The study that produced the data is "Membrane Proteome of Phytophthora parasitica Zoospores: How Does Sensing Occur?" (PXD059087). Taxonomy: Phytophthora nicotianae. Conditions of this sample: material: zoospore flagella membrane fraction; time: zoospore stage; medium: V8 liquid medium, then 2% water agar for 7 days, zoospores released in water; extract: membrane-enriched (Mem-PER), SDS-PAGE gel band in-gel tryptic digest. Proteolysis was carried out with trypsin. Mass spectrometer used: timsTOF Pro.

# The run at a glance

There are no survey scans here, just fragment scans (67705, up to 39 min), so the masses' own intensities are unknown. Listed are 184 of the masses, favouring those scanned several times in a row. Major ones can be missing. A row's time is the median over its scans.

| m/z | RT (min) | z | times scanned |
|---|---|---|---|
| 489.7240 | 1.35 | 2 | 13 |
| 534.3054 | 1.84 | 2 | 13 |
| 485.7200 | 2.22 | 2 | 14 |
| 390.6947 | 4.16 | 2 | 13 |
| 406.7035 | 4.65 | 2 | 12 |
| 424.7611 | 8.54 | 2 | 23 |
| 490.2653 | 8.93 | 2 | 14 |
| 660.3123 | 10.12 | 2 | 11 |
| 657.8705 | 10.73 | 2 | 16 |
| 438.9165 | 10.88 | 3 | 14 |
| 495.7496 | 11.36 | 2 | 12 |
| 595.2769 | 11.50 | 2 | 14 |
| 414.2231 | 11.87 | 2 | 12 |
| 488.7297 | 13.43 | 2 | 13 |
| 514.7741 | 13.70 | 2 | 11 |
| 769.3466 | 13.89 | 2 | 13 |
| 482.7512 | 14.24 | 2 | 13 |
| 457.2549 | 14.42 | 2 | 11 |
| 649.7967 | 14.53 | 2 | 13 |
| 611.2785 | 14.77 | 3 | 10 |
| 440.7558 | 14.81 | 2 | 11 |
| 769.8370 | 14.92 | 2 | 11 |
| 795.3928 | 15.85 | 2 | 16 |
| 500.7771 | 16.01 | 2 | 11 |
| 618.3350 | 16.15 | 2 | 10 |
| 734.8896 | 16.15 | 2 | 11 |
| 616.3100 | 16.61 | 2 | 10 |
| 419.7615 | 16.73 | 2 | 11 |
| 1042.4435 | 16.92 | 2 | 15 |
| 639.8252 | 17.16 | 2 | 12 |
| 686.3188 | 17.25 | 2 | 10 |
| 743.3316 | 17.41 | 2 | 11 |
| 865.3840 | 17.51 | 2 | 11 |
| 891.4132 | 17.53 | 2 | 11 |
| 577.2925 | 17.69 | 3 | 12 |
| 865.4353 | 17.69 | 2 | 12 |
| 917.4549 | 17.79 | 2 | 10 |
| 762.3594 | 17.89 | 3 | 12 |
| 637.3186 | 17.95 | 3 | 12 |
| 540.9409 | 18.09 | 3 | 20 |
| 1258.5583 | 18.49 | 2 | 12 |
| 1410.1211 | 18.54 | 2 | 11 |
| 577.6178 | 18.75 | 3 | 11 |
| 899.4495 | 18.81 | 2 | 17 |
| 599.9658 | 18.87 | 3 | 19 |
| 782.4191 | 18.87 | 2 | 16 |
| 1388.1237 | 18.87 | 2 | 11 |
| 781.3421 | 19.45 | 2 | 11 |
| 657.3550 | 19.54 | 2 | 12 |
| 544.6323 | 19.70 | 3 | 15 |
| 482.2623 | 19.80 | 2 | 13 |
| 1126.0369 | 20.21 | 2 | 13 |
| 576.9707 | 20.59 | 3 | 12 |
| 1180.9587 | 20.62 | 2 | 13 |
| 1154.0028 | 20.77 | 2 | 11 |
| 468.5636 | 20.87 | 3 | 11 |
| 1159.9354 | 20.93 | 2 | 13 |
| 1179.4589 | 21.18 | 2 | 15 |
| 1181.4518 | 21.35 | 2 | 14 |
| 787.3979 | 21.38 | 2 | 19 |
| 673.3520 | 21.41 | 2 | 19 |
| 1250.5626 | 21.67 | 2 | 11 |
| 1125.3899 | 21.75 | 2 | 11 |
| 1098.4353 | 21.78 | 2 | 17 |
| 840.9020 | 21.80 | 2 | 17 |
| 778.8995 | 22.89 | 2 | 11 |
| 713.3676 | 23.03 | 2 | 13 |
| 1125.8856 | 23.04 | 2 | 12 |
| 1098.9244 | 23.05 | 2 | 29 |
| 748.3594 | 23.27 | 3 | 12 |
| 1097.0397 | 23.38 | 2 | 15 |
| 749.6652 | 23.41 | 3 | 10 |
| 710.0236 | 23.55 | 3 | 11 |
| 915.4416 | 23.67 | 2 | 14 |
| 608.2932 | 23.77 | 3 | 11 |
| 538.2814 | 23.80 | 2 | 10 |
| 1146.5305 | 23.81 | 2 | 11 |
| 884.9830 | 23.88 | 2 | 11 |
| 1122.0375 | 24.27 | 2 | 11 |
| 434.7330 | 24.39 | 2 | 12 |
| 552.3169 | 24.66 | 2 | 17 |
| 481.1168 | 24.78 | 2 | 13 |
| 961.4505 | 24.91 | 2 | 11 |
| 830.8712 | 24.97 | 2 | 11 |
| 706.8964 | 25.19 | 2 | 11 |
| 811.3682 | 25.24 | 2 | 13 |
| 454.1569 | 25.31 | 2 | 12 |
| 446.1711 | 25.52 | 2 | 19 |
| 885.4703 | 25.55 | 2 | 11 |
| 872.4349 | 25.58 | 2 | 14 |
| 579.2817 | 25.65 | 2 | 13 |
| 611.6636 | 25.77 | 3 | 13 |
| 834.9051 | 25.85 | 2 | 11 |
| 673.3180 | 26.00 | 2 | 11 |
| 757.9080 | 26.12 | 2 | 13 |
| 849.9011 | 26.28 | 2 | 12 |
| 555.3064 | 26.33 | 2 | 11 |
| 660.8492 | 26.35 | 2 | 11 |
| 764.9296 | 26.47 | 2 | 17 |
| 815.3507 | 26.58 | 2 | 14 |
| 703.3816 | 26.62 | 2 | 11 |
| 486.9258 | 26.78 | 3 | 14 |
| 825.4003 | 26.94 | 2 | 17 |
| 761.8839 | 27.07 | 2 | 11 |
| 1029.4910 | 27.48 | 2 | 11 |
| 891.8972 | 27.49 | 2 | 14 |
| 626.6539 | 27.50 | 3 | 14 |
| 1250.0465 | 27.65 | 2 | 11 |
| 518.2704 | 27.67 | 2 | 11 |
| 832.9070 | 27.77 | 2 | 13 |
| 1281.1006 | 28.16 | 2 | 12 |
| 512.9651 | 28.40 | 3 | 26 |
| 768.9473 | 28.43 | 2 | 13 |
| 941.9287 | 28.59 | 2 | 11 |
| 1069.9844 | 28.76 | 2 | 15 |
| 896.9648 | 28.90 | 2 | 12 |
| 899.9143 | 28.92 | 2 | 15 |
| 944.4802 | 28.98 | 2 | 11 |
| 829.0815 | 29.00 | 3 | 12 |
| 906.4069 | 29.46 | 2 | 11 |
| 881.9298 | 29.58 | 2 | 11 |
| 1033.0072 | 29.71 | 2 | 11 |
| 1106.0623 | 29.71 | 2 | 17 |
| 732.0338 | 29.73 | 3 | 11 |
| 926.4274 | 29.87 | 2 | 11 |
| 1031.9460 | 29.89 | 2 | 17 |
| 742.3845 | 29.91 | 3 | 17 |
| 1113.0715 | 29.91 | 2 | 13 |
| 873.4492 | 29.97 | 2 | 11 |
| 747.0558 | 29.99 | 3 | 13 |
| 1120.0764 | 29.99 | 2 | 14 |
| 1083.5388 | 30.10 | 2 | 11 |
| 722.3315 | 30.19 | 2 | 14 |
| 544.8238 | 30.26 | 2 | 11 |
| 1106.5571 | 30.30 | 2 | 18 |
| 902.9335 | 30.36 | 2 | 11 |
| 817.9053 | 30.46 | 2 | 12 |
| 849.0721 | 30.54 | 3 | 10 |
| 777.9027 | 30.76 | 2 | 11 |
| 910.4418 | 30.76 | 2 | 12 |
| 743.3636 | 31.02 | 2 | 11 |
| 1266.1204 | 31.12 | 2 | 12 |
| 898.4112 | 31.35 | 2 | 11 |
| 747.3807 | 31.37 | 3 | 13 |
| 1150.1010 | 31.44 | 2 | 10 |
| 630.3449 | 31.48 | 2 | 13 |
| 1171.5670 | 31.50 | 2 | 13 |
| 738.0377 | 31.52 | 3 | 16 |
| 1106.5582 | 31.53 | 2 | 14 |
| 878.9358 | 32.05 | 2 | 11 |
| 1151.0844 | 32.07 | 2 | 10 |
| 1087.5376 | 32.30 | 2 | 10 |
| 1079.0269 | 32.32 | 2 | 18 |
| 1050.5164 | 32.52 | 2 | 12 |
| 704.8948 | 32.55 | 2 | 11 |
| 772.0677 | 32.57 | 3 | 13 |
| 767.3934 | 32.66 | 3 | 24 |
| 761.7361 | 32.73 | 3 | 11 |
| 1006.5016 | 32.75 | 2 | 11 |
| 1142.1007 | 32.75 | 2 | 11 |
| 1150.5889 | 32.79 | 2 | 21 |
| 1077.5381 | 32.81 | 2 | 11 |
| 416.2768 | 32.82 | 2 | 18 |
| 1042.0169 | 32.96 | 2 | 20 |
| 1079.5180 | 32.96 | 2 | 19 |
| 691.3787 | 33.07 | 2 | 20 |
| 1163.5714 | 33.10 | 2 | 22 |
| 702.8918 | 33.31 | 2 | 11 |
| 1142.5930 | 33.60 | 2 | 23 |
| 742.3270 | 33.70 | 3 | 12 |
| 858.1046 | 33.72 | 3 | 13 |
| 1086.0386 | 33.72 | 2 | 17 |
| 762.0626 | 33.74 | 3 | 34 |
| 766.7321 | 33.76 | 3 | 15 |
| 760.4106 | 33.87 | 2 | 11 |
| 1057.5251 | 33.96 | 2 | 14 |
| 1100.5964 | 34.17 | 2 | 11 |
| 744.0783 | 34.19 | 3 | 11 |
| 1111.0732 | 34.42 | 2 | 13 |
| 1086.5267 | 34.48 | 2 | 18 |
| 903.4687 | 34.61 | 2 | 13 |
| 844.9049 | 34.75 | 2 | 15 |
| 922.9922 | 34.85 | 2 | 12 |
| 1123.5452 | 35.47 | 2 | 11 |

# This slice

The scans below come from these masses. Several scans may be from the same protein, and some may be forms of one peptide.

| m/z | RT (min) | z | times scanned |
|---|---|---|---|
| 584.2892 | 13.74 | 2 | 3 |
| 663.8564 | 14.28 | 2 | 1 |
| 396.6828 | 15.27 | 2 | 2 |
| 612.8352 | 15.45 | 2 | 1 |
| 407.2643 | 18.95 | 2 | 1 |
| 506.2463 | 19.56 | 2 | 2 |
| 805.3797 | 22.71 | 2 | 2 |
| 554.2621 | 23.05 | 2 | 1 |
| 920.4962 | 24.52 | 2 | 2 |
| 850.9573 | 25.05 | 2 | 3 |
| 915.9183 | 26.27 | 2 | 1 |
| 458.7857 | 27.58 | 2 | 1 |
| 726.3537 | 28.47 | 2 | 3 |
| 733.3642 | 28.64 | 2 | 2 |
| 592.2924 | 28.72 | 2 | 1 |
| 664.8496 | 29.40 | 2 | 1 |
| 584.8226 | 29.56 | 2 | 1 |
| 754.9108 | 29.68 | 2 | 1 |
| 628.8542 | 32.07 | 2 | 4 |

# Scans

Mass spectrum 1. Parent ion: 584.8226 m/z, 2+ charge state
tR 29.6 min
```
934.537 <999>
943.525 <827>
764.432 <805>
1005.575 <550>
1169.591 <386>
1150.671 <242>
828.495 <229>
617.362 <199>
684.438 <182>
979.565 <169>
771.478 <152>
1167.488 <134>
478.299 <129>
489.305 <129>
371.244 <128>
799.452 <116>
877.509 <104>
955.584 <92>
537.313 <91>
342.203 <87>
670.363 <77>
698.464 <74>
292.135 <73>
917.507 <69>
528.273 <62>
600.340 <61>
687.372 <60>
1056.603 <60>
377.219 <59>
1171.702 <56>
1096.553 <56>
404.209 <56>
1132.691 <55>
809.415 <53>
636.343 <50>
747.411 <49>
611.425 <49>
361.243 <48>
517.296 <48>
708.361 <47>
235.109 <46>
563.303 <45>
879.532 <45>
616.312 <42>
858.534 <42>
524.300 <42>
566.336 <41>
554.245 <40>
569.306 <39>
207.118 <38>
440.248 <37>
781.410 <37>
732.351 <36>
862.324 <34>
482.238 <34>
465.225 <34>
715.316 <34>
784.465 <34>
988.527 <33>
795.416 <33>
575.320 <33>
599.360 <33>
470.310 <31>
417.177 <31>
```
Candidates:
- YAGIFQQLTK, 0.99
Source protein: methionine--tRNA ligase (L914_02990, W2NZY0)
Peaks accounted for:
  235.109 b2
  361.243 y3
  489.305 y4
  599.360 y5-H2O
  600.340 y5-NH3
  617.362 y5
  747.411 y6-NH3
  764.432 y6
  877.509 y7
  917.507 y8-NH3
  934.537 y8
  1005.575 y9

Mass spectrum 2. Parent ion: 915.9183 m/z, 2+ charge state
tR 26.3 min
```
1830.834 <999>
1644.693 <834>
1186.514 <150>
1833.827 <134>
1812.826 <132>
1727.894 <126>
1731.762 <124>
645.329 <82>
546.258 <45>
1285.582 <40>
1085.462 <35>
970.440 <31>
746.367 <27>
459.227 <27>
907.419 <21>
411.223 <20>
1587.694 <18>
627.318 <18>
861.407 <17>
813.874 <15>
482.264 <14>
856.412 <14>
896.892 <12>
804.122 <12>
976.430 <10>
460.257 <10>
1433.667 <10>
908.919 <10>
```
Candidates:
- VSPDFVTDDNC(+57.02)VATYK, 0.99
Source protein: methionine--tRNA ligase (L914_02990, W2NZY0)
Peaks accounted for:
  411.223 y3
  459.227 internal PDFV
  482.264 y4
  546.258 b5
  627.318 b6-H2O
  645.329 b6
  746.367 b7
  813.874 y14-H2O++
  861.407 b8
  907.419 p-NH3++
  970.440 y8
  976.430 b9
  1085.462 y9
  1186.514 y10
  1285.582 y11
  1731.762 y15
  1830.834 p

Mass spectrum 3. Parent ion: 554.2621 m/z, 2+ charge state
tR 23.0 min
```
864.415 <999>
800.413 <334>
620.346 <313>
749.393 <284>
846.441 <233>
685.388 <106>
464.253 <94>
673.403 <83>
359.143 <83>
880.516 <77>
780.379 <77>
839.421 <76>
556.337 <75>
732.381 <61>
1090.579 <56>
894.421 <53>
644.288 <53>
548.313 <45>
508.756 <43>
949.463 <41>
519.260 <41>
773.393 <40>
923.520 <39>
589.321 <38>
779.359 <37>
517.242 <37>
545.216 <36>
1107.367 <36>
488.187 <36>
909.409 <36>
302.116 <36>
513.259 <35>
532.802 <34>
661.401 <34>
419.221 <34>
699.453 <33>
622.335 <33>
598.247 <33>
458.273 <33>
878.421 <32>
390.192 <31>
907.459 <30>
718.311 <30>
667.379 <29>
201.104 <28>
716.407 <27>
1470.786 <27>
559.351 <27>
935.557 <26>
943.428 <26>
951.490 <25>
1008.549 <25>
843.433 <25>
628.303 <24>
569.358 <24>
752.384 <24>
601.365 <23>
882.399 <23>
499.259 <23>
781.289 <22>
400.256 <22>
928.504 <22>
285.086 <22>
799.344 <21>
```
Candidates:
- GWDEGVLGM(+15.99)K, 0.90
Source protein: peptidylprolyl isomerase (L916_09862, W2IWP3)
Peaks accounted for:
  400.256 y4-CH4SO
  464.253 y4
  488.187 b4
  517.242 y9-NH3++
  620.346 y6
  685.388 y7-CH4SO
  749.393 y7
  800.413 y8-CH4SO
  864.415 y8

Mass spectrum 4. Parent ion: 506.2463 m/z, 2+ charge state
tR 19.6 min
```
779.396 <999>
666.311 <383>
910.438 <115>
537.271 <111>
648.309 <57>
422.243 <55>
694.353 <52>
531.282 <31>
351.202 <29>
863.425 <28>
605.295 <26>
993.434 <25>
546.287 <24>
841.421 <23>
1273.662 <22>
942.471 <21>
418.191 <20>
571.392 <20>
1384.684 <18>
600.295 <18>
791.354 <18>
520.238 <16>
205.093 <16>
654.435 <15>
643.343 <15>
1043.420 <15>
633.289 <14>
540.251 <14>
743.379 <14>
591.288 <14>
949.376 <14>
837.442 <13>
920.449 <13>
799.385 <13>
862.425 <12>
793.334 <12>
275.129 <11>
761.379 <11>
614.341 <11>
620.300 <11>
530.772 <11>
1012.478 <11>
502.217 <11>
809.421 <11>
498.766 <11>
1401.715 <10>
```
Candidates:
- TMIEDAGFK, 0.99
Source protein: 2-methoxy-6-polyprenyl-1,4-benzoquinol methylase, mitochondrial (L914_05067, W2JE15)
Peaks accounted for:
  351.202 y3
  422.243 y4
  520.238 y5-NH3
  537.271 y5
  648.309 y6-H2O
  666.311 y6
  761.379 y7-H2O
  779.396 y7
  910.438 y8

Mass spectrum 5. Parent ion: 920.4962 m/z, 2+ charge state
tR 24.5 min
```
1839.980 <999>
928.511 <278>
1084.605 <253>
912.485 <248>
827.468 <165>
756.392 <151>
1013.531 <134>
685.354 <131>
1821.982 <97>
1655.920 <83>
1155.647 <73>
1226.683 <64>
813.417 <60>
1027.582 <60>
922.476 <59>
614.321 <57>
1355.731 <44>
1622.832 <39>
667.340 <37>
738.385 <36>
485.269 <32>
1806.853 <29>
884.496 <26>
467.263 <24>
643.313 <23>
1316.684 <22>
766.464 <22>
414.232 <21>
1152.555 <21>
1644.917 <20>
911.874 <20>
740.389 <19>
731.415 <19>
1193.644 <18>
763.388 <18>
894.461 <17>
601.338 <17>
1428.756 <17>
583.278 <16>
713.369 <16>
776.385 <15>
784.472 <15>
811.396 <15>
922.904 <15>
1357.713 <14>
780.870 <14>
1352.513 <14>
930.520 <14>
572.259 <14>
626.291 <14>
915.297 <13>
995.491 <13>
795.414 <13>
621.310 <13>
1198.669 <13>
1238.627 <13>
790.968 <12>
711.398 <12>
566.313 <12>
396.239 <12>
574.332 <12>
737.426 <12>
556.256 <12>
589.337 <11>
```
Candidates:
- IAQTAEAAGVTPQQLVDK, 0.99
Source protein: methionine--tRNA ligase (L914_02990, W2NZY0)
Peaks accounted for:
  414.232 b4
  467.263 b5-H2O
  485.269 b5
  614.321 b6
  667.340 b7-H2O
  685.354 b7
  738.385 b8-H2O
  756.392 b8
  795.414 b9-H2O
  813.417 b9
  827.468 y7
  894.461 b10-H2O
  912.485 b10
  928.511 y8
  1013.531 b11
  1027.582 y9
  1084.605 y10
  1155.647 y11
  1226.683 y12
  1238.627 b13
  1355.731 y13
  1839.980 p

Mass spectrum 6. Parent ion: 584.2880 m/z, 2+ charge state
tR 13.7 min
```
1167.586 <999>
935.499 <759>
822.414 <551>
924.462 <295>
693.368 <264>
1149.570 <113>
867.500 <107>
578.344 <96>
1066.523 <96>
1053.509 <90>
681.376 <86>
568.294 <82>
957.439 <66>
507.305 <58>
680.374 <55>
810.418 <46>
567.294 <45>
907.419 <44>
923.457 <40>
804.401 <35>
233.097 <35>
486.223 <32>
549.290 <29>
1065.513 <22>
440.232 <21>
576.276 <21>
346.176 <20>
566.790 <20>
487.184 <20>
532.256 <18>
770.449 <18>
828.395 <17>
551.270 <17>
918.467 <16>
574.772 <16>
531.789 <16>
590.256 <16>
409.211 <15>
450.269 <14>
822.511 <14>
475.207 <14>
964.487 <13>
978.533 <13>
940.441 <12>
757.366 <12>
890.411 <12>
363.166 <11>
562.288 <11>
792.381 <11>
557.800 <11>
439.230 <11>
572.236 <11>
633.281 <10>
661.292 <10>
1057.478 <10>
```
Against scan 4, this peptide measures about 156.08 Da heavier. Moved by the same mass: scan 4's y5 to 693.368 (y6 here), y7 to 935.499 (y8 here), y8 to 1066.523 (y9 here).
Candidates:
- TMIEDAGFKR, 0.90
Source protein: 2-methoxy-6-polyprenyl-1,4-benzoquinol methylase, mitochondrial (L914_05067, W2JE15)
Peaks accounted for:
  233.097 b2
  346.176 b3
  507.305 y4
  572.236 b5-H2O
  578.344 y5
  590.256 b5
  661.292 b6
  693.368 y6
  804.401 y7-H2O
  822.414 y7
  918.467 y8-NH3
  935.499 y8
  1066.523 y9
  1167.586 p

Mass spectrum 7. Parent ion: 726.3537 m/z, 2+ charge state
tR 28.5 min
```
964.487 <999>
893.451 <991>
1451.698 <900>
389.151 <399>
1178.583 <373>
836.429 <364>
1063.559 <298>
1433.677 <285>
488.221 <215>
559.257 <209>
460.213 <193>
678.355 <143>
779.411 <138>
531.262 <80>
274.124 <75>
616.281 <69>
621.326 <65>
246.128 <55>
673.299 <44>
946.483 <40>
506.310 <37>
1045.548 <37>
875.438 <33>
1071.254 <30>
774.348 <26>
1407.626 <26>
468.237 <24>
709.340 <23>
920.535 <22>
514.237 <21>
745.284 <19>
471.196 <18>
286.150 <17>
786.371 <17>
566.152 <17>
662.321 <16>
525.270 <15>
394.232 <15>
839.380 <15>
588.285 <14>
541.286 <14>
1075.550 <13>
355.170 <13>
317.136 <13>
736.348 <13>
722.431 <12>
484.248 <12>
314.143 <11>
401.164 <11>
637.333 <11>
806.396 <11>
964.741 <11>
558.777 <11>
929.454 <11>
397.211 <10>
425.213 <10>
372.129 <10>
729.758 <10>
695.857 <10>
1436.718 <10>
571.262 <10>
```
Candidates:
- C(+57.02)LDVAGGTGDIAFR, 0.99
Source protein: 2-methoxy-6-polyprenyl-1,4-benzoquinol methylase, mitochondrial (L914_05067, W2JE15)
Peaks accounted for:
  246.128 a2
  274.124 b2
  389.151 b3
  488.221 b4
  506.310 y4
  531.262 a5
  559.257 b5
  588.285 a6
  616.281 b6
  637.333 y13-H2O++
  673.299 b7
  678.355 y6
  774.348 b8
  779.411 y7
  836.429 y8
  875.438 y9-H2O
  893.451 y9
  946.483 y10-H2O
  964.487 y10
  1045.548 y11-H2O
  1063.559 y11
  1178.583 y12
  1451.698 p

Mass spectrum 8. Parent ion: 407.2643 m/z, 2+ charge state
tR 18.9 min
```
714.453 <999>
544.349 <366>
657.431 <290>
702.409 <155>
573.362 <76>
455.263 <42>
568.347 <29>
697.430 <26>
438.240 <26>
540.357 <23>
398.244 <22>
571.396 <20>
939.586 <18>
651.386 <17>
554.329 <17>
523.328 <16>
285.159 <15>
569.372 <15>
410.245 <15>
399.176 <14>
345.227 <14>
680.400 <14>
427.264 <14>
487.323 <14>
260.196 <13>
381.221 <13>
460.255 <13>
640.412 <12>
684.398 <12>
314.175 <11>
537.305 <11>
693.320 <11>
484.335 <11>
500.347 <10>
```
Candidates:
- VGLGQVIK, 0.99
Source protein: peptidylprolyl isomerase (L916_09862, W2IWP3)
Peaks accounted for:
  260.196 y2
  285.159 internal GQV
  398.244 internal LGQV
  427.264 a5
  438.240 b5-NH3
  455.263 b5
  487.323 y4
  537.305 b6-NH3
  544.349 y5
  554.329 b6
  640.412 y6-NH3
  657.431 y6
  697.430 y7-NH3
  714.453 y7

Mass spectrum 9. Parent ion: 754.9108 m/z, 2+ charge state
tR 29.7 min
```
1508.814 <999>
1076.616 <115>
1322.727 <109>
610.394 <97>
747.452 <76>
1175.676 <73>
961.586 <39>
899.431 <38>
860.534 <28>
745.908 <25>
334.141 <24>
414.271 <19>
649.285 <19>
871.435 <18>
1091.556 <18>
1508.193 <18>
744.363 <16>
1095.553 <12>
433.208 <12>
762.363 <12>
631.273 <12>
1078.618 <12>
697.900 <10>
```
Candidates:
- DAFVDTLHPVGPLK, 0.99
Source protein: 2-methoxy-6-polyprenyl-1,4-benzoquinol methylase, mitochondrial (L914_05067, W2JE15)
Peaks accounted for:
  334.141 b3
  414.271 y4
  433.208 b4
  610.394 y6
  631.273 b6-H2O
  649.285 b6
  744.363 b7-H2O
  745.908 p-H2O++
  747.452 y7
  762.363 b7
  860.534 y8
  871.435 a8
  899.431 b8
  961.586 y9
  1076.616 y10
  1095.553 b10
  1175.676 y11
  1322.727 y12
  1508.814 p

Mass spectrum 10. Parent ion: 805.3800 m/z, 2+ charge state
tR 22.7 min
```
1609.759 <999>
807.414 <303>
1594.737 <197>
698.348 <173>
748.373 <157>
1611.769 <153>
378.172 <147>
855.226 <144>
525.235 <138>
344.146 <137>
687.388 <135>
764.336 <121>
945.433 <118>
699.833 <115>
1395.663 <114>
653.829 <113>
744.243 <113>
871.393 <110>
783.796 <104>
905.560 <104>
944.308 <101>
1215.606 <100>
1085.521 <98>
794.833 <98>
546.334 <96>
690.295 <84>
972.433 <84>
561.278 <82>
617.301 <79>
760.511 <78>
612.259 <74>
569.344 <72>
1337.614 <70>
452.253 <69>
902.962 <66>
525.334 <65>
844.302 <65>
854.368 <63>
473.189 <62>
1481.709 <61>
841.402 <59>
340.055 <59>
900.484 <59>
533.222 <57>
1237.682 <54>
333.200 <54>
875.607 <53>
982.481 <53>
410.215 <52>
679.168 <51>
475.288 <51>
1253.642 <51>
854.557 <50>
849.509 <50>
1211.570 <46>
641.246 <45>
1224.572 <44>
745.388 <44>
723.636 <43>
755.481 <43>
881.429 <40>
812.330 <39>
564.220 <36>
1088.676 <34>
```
Candidates:
- DVYFLTGTDEHGQK, 0.90
Source protein: methionine--tRNA ligase (L914_02990, W2NZY0)
Peaks accounted for:
  378.172 b3
  525.235 b4
  854.368 y8-NH3
  871.393 y8
  972.433 y9
  1085.521 y10
  1395.663 y12
  1609.759 p

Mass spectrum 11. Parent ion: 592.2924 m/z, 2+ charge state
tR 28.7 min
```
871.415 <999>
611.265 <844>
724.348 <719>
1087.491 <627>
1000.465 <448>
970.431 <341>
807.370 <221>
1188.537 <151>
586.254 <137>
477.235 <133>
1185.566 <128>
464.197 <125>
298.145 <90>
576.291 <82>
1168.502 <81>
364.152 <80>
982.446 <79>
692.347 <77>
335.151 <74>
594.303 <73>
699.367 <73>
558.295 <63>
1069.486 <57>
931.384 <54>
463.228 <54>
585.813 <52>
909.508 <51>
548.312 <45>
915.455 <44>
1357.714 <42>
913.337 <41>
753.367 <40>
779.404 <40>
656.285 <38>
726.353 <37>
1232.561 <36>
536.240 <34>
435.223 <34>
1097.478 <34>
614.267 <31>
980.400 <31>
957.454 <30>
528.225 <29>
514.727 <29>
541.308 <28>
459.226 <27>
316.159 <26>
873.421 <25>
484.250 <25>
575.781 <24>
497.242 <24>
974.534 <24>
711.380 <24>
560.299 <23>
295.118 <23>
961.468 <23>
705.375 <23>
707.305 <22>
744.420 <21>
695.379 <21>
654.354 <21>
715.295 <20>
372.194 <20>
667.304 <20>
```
Candidates: no reliable match

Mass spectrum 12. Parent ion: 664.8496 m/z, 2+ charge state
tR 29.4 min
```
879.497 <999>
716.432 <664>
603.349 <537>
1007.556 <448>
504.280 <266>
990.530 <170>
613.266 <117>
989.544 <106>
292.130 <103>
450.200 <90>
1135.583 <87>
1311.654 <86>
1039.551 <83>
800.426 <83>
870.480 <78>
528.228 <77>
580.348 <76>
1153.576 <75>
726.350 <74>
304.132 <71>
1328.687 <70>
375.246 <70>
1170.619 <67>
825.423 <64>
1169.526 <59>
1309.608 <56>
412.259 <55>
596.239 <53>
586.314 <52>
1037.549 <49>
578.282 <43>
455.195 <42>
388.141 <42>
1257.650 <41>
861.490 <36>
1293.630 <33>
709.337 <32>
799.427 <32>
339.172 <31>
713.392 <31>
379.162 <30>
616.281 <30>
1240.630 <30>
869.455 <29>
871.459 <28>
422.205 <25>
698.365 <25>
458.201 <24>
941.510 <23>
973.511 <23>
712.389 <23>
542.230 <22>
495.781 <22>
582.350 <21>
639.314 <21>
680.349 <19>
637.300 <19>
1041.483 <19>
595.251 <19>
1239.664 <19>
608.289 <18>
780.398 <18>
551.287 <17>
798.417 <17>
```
Candidates:
- ASYQYLVESIR, 0.99
Source protein: 2-methoxy-6-polyprenyl-1,4-benzoquinol methylase, mitochondrial (L914_05067, W2JE15)
Peaks accounted for:
  292.130 internal YQ
  304.132 b3-H2O
  379.162 internal SYQ
  422.205 a4
  450.200 b4
  455.195 internal YQY
  504.280 y4
  542.230 internal SYQY
  595.251 b5-H2O
  596.239 b5-NH3
  603.349 y5
  613.266 b5
  716.432 y6
  726.350 b6
  825.423 b7
  861.490 y7-H2O
  879.497 y7
  989.544 y8-H2O
  990.530 y8-NH3
  1007.556 y8
  1170.619 y9
  1240.630 y10-NH3
  1257.650 y10
  1328.687 p

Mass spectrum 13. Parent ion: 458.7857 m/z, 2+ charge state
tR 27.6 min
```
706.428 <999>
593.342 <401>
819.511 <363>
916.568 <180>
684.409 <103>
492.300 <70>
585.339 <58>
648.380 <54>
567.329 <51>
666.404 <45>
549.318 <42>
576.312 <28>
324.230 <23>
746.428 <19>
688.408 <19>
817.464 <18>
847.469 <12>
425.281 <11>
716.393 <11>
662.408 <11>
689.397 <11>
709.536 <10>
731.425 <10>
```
Candidates:
- PIITFVAR, 0.98
Source protein: Longin domain-containing protein (L914_03548, W2JJK3)
Peaks accounted for:
  324.230 b3
  425.281 b4
  492.300 y4
  576.312 y5-NH3
  593.342 y5
  688.408 y6-H2O
  689.397 y6-NH3
  706.428 y6
  819.511 y7
  916.568 p

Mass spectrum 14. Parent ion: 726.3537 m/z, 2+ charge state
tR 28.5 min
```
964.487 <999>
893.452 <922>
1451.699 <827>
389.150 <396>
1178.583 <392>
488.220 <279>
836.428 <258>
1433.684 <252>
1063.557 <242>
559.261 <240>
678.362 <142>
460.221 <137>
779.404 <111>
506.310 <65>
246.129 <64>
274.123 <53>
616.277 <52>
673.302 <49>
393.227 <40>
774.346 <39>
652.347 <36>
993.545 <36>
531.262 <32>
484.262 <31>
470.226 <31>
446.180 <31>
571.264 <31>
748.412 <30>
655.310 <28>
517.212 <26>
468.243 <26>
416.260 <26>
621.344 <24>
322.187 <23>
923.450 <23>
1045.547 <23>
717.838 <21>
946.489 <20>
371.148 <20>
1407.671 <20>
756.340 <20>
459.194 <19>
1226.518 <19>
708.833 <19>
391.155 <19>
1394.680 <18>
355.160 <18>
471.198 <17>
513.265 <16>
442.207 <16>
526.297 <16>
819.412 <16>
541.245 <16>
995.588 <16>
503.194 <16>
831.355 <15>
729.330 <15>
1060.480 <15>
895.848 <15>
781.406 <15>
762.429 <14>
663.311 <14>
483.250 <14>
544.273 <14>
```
Same precursor as scan 7 and at about the same time. Shared peaks include scan 7's y4, y6, y7, y8, y9, y10, y11 and y12.
Candidates:
- C(+57.02)LDVAGGTGDIAFR, 0.99
Source protein: 2-methoxy-6-polyprenyl-1,4-benzoquinol methylase, mitochondrial (L914_05067, W2JE15)
Peaks accounted for:
  246.129 a2
  274.123 b2
  322.187 y2
  389.150 b3
  393.227 y3
  460.221 a4
  488.220 b4
  506.310 y4
  531.262 a5
  541.245 b5-H2O
  559.261 b5
  616.277 b6
  621.344 y5
  673.302 b7
  678.362 y6
  717.838 p-NH3++
  756.340 b8-H2O
  774.346 b8
  779.404 y7
  819.412 y8-NH3
  836.428 y8
  893.452 y9
  946.489 y10-H2O
  964.487 y10
  1045.547 y11-H2O
  1063.557 y11
  1178.583 y12
  1451.699 p

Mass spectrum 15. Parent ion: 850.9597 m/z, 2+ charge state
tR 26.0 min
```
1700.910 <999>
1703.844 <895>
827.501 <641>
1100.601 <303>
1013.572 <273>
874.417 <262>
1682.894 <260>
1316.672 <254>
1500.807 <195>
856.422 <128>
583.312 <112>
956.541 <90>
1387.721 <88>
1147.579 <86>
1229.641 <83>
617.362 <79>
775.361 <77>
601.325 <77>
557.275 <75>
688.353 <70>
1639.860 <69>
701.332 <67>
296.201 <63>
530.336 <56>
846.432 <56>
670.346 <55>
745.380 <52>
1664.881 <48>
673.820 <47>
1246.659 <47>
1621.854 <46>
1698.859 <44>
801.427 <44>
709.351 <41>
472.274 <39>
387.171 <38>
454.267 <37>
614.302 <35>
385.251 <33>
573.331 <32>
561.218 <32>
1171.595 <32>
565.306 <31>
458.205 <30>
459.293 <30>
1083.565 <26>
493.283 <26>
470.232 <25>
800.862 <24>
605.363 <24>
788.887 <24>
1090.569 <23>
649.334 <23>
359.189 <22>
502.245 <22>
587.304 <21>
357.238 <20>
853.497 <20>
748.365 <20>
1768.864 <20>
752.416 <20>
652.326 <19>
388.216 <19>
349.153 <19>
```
Candidates:
- VTIASESGEPLSAAQIK, 0.99
Source protein: methionine--tRNA ligase (L914_02990, W2NZY0)
Peaks accounted for:
  296.201 b3-H2O
  385.251 b4
  454.267 b5-H2O
  459.293 y4
  472.274 b5
  530.336 y5
  573.331 a6
  583.312 b6-H2O
  601.325 b6
  617.362 y6
  670.346 b7-H2O
  688.353 b7
  745.380 b8
  801.427 y16++
  827.501 y8
  856.422 b9-H2O
  874.417 b9
  956.541 y9
  1013.572 y10
  1083.565 y11-NH3
  1100.601 y11
  1171.595 b12
  1229.641 y12
  1316.672 y13
  1387.721 y14
  1500.807 y15
  1700.910 p

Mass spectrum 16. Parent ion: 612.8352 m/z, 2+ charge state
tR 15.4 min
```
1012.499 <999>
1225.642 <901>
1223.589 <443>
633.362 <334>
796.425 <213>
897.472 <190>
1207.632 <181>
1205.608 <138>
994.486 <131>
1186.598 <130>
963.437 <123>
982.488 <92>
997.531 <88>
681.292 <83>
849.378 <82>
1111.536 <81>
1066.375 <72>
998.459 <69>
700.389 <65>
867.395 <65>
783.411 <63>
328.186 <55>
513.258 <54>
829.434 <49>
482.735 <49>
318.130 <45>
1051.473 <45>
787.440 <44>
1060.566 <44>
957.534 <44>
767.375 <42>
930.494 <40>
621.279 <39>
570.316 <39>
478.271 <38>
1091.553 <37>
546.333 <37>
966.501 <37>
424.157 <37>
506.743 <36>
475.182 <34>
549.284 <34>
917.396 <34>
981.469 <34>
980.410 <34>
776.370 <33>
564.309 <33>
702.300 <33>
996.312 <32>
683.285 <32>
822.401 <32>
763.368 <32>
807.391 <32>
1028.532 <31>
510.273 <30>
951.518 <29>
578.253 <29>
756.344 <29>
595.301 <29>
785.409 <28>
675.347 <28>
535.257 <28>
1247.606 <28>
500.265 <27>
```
Candidates:
- LVDTYSTGIQK, 0.90
Source protein: Dynein heavy chain 7 (AM587_10017669, A0A0W8B000)
Peaks accounted for:
  328.186 b3
  506.743 y9++
  546.333 y5
  633.362 y6
  796.425 y7
  897.472 y8
  994.486 y9-H2O
  1012.499 y9

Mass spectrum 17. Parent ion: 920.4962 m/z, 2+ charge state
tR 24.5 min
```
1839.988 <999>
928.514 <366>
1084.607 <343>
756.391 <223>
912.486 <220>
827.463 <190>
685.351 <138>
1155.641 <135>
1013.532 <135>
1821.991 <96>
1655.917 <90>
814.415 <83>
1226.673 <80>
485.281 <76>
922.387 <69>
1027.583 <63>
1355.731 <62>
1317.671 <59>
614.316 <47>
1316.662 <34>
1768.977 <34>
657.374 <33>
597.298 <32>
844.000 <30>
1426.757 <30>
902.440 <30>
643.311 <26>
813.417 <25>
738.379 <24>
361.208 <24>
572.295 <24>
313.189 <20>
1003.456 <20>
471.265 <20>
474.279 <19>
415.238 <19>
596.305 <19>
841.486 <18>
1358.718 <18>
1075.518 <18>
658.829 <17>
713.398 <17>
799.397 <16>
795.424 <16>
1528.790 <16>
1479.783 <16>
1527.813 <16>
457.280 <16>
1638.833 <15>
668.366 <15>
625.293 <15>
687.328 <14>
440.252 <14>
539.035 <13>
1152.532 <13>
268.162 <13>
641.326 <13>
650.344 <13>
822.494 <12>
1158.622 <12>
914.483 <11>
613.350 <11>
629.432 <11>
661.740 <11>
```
The same precursor as scan 5 and at about the same time. The peaks in common include that scan's b11, y7, y8, y9, y10, y11, y12 and y13.
Candidates:
- IAQTAEAAGVTPQQLVDK, 0.99
Source protein: methionine--tRNA ligase (L914_02990, W2NZY0)
Peaks accounted for:
  313.189 b3
  361.208 y3
  457.280 a5
  485.281 b5
  596.305 b6-H2O
  597.298 b6-NH3
  614.316 b6
  685.351 b7
  738.379 b8-H2O
  756.391 b8
  813.417 b9
  827.463 y7
  912.486 b10
  928.514 y8
  1013.532 b11
  1027.583 y9
  1084.607 y10
  1155.641 y11
  1226.673 y12
  1355.731 y13
  1426.757 y14
  1479.783 b15
  1527.813 y15
  1638.833 y16-NH3
  1839.988 p

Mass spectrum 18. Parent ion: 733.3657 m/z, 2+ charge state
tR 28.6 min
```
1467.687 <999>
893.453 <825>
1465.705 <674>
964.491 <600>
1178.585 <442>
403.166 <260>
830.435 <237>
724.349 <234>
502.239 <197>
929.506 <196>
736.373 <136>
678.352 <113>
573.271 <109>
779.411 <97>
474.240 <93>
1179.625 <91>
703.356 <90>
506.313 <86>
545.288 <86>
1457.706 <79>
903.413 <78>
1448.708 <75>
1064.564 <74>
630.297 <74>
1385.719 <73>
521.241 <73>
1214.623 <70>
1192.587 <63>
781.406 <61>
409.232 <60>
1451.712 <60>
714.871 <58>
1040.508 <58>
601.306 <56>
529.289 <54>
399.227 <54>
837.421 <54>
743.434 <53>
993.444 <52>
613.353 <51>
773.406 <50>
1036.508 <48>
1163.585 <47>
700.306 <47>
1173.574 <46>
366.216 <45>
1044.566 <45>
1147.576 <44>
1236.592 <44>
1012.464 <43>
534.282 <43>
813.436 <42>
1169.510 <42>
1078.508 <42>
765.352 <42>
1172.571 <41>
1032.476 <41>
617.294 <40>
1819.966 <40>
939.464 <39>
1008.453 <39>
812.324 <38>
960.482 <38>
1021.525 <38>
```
Compared with scan 7, this peptide measures about 14.02 Da heavier. The peaks in common include scan 7's y4, y6, y7, y9, y10 and y12. Moved by the same mass: scan 7's b3 to 403.166, b4 to 502.239, b5 to 573.271, b6 to 630.297.
Candidates:
- C(+71.04)LDVAGGTGDIAFR, 0.75
Source protein: 2-methoxy-6-polyprenyl-1,4-benzoquinol methylase, mitochondrial (L914_05067, W2JE15), if the peptide is right
Peaks accounted for:
  399.227 internal LDVA
  403.166 b3
  474.240 y10-NH3++
  502.239 b4
  506.313 y4
  573.271 b5
  630.297 b6
  678.352 y6
  724.349 p-H2O++
  779.411 y7
  893.453 y9
  964.491 y10
  1178.585 y12

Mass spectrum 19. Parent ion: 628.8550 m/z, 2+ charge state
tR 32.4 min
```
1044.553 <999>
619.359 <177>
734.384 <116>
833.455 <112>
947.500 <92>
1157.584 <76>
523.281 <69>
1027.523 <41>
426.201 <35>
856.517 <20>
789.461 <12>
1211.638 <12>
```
Candidates:
- VLPNVDPSLFR, 0.99
Source protein: 2-methoxy-6-polyprenyl-1,4-benzoquinol methylase, mitochondrial (L914_05067, W2JE15)
Peaks accounted for:
  426.201 internal PNVD
  619.359 y5
  734.384 y6
  833.455 y7
  947.500 y8
  1027.523 y9-NH3
  1044.553 y9

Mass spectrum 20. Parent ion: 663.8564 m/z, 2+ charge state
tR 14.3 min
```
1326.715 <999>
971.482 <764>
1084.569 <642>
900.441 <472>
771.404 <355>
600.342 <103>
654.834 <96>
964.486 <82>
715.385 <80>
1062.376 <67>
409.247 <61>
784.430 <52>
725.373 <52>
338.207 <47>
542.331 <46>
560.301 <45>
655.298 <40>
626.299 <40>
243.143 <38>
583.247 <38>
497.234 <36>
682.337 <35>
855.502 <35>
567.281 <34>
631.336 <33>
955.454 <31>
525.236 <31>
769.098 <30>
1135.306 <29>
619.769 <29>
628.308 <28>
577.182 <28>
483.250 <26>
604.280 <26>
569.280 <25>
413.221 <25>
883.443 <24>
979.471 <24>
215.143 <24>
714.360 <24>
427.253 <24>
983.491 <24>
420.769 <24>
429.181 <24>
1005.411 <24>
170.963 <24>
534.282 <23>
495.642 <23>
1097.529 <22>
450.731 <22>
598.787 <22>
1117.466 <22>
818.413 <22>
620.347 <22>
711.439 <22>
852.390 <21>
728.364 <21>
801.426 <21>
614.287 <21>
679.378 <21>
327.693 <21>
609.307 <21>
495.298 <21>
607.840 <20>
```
Candidates:
- EILAEGNGPTPTK, 0.90
Source protein: peptidylprolyl isomerase (L916_09862, W2IWP3)
Peaks accounted for:
  215.143 a2
  338.207 b3-H2O
  409.247 b4-H2O
  427.253 b4
  450.731 y9++
  534.282 y11-NH3++
  600.342 y6
  654.834 p-H2O++
  771.404 y8
  900.441 y9
  964.486 b10-H2O
  971.482 y10
  1084.569 y11

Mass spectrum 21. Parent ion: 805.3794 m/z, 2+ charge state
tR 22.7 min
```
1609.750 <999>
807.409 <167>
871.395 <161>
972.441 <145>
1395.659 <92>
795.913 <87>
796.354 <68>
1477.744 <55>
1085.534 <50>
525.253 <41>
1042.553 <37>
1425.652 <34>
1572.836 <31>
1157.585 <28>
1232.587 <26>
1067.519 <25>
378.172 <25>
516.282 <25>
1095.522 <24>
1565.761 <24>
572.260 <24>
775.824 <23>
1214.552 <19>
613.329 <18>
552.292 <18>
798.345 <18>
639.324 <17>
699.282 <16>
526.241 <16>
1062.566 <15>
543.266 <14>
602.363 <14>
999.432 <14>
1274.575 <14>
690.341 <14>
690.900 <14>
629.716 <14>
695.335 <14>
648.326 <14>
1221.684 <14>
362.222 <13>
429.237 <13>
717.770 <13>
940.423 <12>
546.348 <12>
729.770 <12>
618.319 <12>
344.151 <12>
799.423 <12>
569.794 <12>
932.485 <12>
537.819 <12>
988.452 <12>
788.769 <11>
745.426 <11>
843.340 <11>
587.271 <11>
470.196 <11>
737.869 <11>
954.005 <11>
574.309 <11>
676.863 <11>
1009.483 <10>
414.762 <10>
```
Same precursor as scan 10 and at about the same time. The peaks in common include scan 10's b3, y8, y9, y10 and y12.
Candidates:
- DVYFLTGTDEHGQK, 0.90
Source protein: methionine--tRNA ligase (L914_02990, W2NZY0)
Peaks accounted for:
  378.172 b3
  543.266 y10++
  796.354 y7-H2O
  871.395 y8
  972.441 y9
  1067.519 y10-H2O
  1085.534 y10
  1232.587 y11
  1395.659 y12
  1609.750 p

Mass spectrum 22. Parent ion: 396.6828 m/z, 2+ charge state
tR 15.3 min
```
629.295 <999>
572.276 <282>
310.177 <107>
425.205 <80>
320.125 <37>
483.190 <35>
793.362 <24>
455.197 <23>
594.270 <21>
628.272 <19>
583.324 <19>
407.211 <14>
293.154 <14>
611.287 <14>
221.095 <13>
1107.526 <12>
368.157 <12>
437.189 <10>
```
Candidates: unidentified

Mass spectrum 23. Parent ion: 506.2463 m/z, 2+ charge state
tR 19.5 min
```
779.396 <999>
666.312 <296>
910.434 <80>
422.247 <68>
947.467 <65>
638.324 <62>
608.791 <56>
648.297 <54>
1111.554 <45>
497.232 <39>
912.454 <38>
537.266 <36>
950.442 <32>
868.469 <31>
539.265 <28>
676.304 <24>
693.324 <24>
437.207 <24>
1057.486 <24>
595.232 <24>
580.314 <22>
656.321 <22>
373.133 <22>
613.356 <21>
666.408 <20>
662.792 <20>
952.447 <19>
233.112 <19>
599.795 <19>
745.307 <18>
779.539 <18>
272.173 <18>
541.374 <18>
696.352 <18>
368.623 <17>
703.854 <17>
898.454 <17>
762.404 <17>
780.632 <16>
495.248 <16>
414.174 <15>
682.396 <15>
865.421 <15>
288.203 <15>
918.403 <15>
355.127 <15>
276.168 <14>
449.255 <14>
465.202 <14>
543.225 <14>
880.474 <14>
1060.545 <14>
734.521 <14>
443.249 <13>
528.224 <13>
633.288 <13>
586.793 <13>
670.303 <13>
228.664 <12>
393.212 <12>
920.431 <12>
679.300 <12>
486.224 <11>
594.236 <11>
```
The same precursor as scan 4 and at about the same time. The peaks in common include that scan's y4, y5, y6, y7 and y8.
Candidates:
- TMIEDAGFK, 0.99
Source protein: 2-methoxy-6-polyprenyl-1,4-benzoquinol methylase, mitochondrial (L914_05067, W2JE15)
Peaks accounted for:
  422.247 y4
  497.232 p-H2O++
  537.266 y5
  648.297 y6-H2O
  666.312 y6
  779.396 y7
  910.434 y8

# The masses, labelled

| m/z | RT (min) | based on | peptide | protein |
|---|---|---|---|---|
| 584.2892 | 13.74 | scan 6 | TMIEDAGFKR | 2-methoxy-6-polyprenyl-1,4-benzoquinol methylase, mitochondrial (W2JE15) |
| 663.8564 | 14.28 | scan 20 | EILAEGNGPTPTK | peptidylprolyl isomerase (W2IWP3) |
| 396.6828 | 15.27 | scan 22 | not assigned | - |
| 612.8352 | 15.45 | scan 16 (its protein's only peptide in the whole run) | LVDTYSTGIQK | Dynein heavy chain 7 (A0A0W8B000) (rests on one peptide) |
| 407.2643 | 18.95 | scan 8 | VGLGQVIK | peptidylprolyl isomerase (W2IWP3) |
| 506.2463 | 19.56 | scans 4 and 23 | TMIEDAGFK | 2-methoxy-6-polyprenyl-1,4-benzoquinol methylase, mitochondrial (W2JE15) |
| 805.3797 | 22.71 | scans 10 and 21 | DVYFLTGTDEHGQK | methionine--tRNA ligase (W2NZY0) |
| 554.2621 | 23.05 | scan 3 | GWDEGVLGM(+15.99)K | peptidylprolyl isomerase (W2IWP3) |
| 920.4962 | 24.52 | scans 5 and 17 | IAQTAEAAGVTPQQLVDK | methionine--tRNA ligase (W2NZY0) |
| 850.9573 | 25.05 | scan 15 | VTIASESGEPLSAAQIK | methionine--tRNA ligase (W2NZY0) |
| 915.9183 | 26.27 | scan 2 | VSPDFVTDDNC(+57.02)VATYK | methionine--tRNA ligase (W2NZY0) |
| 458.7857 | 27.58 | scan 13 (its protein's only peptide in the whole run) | PIITFVAR | Longin domain-containing protein (W2JJK3) (rests on one peptide) |
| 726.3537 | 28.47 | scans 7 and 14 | C(+57.02)LDVAGGTGDIAFR | 2-methoxy-6-polyprenyl-1,4-benzoquinol methylase, mitochondrial (W2JE15) |
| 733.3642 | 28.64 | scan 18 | C(+71.04)LDVAGGTGDIAFR (uncertain) | 2-methoxy-6-polyprenyl-1,4-benzoquinol methylase, mitochondrial (W2JE15), if the peptide is right |
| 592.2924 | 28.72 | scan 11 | not assigned | - |
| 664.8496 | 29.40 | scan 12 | ASYQYLVESIR | 2-methoxy-6-polyprenyl-1,4-benzoquinol methylase, mitochondrial (W2JE15) |
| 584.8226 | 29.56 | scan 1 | YAGIFQQLTK | methionine--tRNA ligase (W2NZY0) |
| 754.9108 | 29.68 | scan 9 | DAFVDTLHPVGPLK | 2-methoxy-6-polyprenyl-1,4-benzoquinol methylase, mitochondrial (W2JE15) |
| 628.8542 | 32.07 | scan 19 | VLPNVDPSLFR | 2-methoxy-6-polyprenyl-1,4-benzoquinol methylase, mitochondrial (W2JE15) |

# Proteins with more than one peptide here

- Scans 1, 2, 5, 10, 15, 17 and 21: 5 peptides of methionine--tRNA ligase (L914_02990, W2NZY0). These scans cover residues 79-120, 666-682 and 690-705 of its 727 residues.
- Scans 3, 8 and 20: 3 peptides of peptidylprolyl isomerase (L916_09862, W2IWP3). These scans cover residues 6-18 and 54-71 of its 124 residues.
- Scans 4, 6, 7, 9, 12, 14, 19 and 23: 6 peptides of 2-methoxy-6-polyprenyl-1,4-benzoquinol methylase, mitochondrial (L914_05067, W2JE15). These scans cover residues 85-112, 149-159, 244-254 and 264-273 of its 292 residues. Scan 18 may belong here too.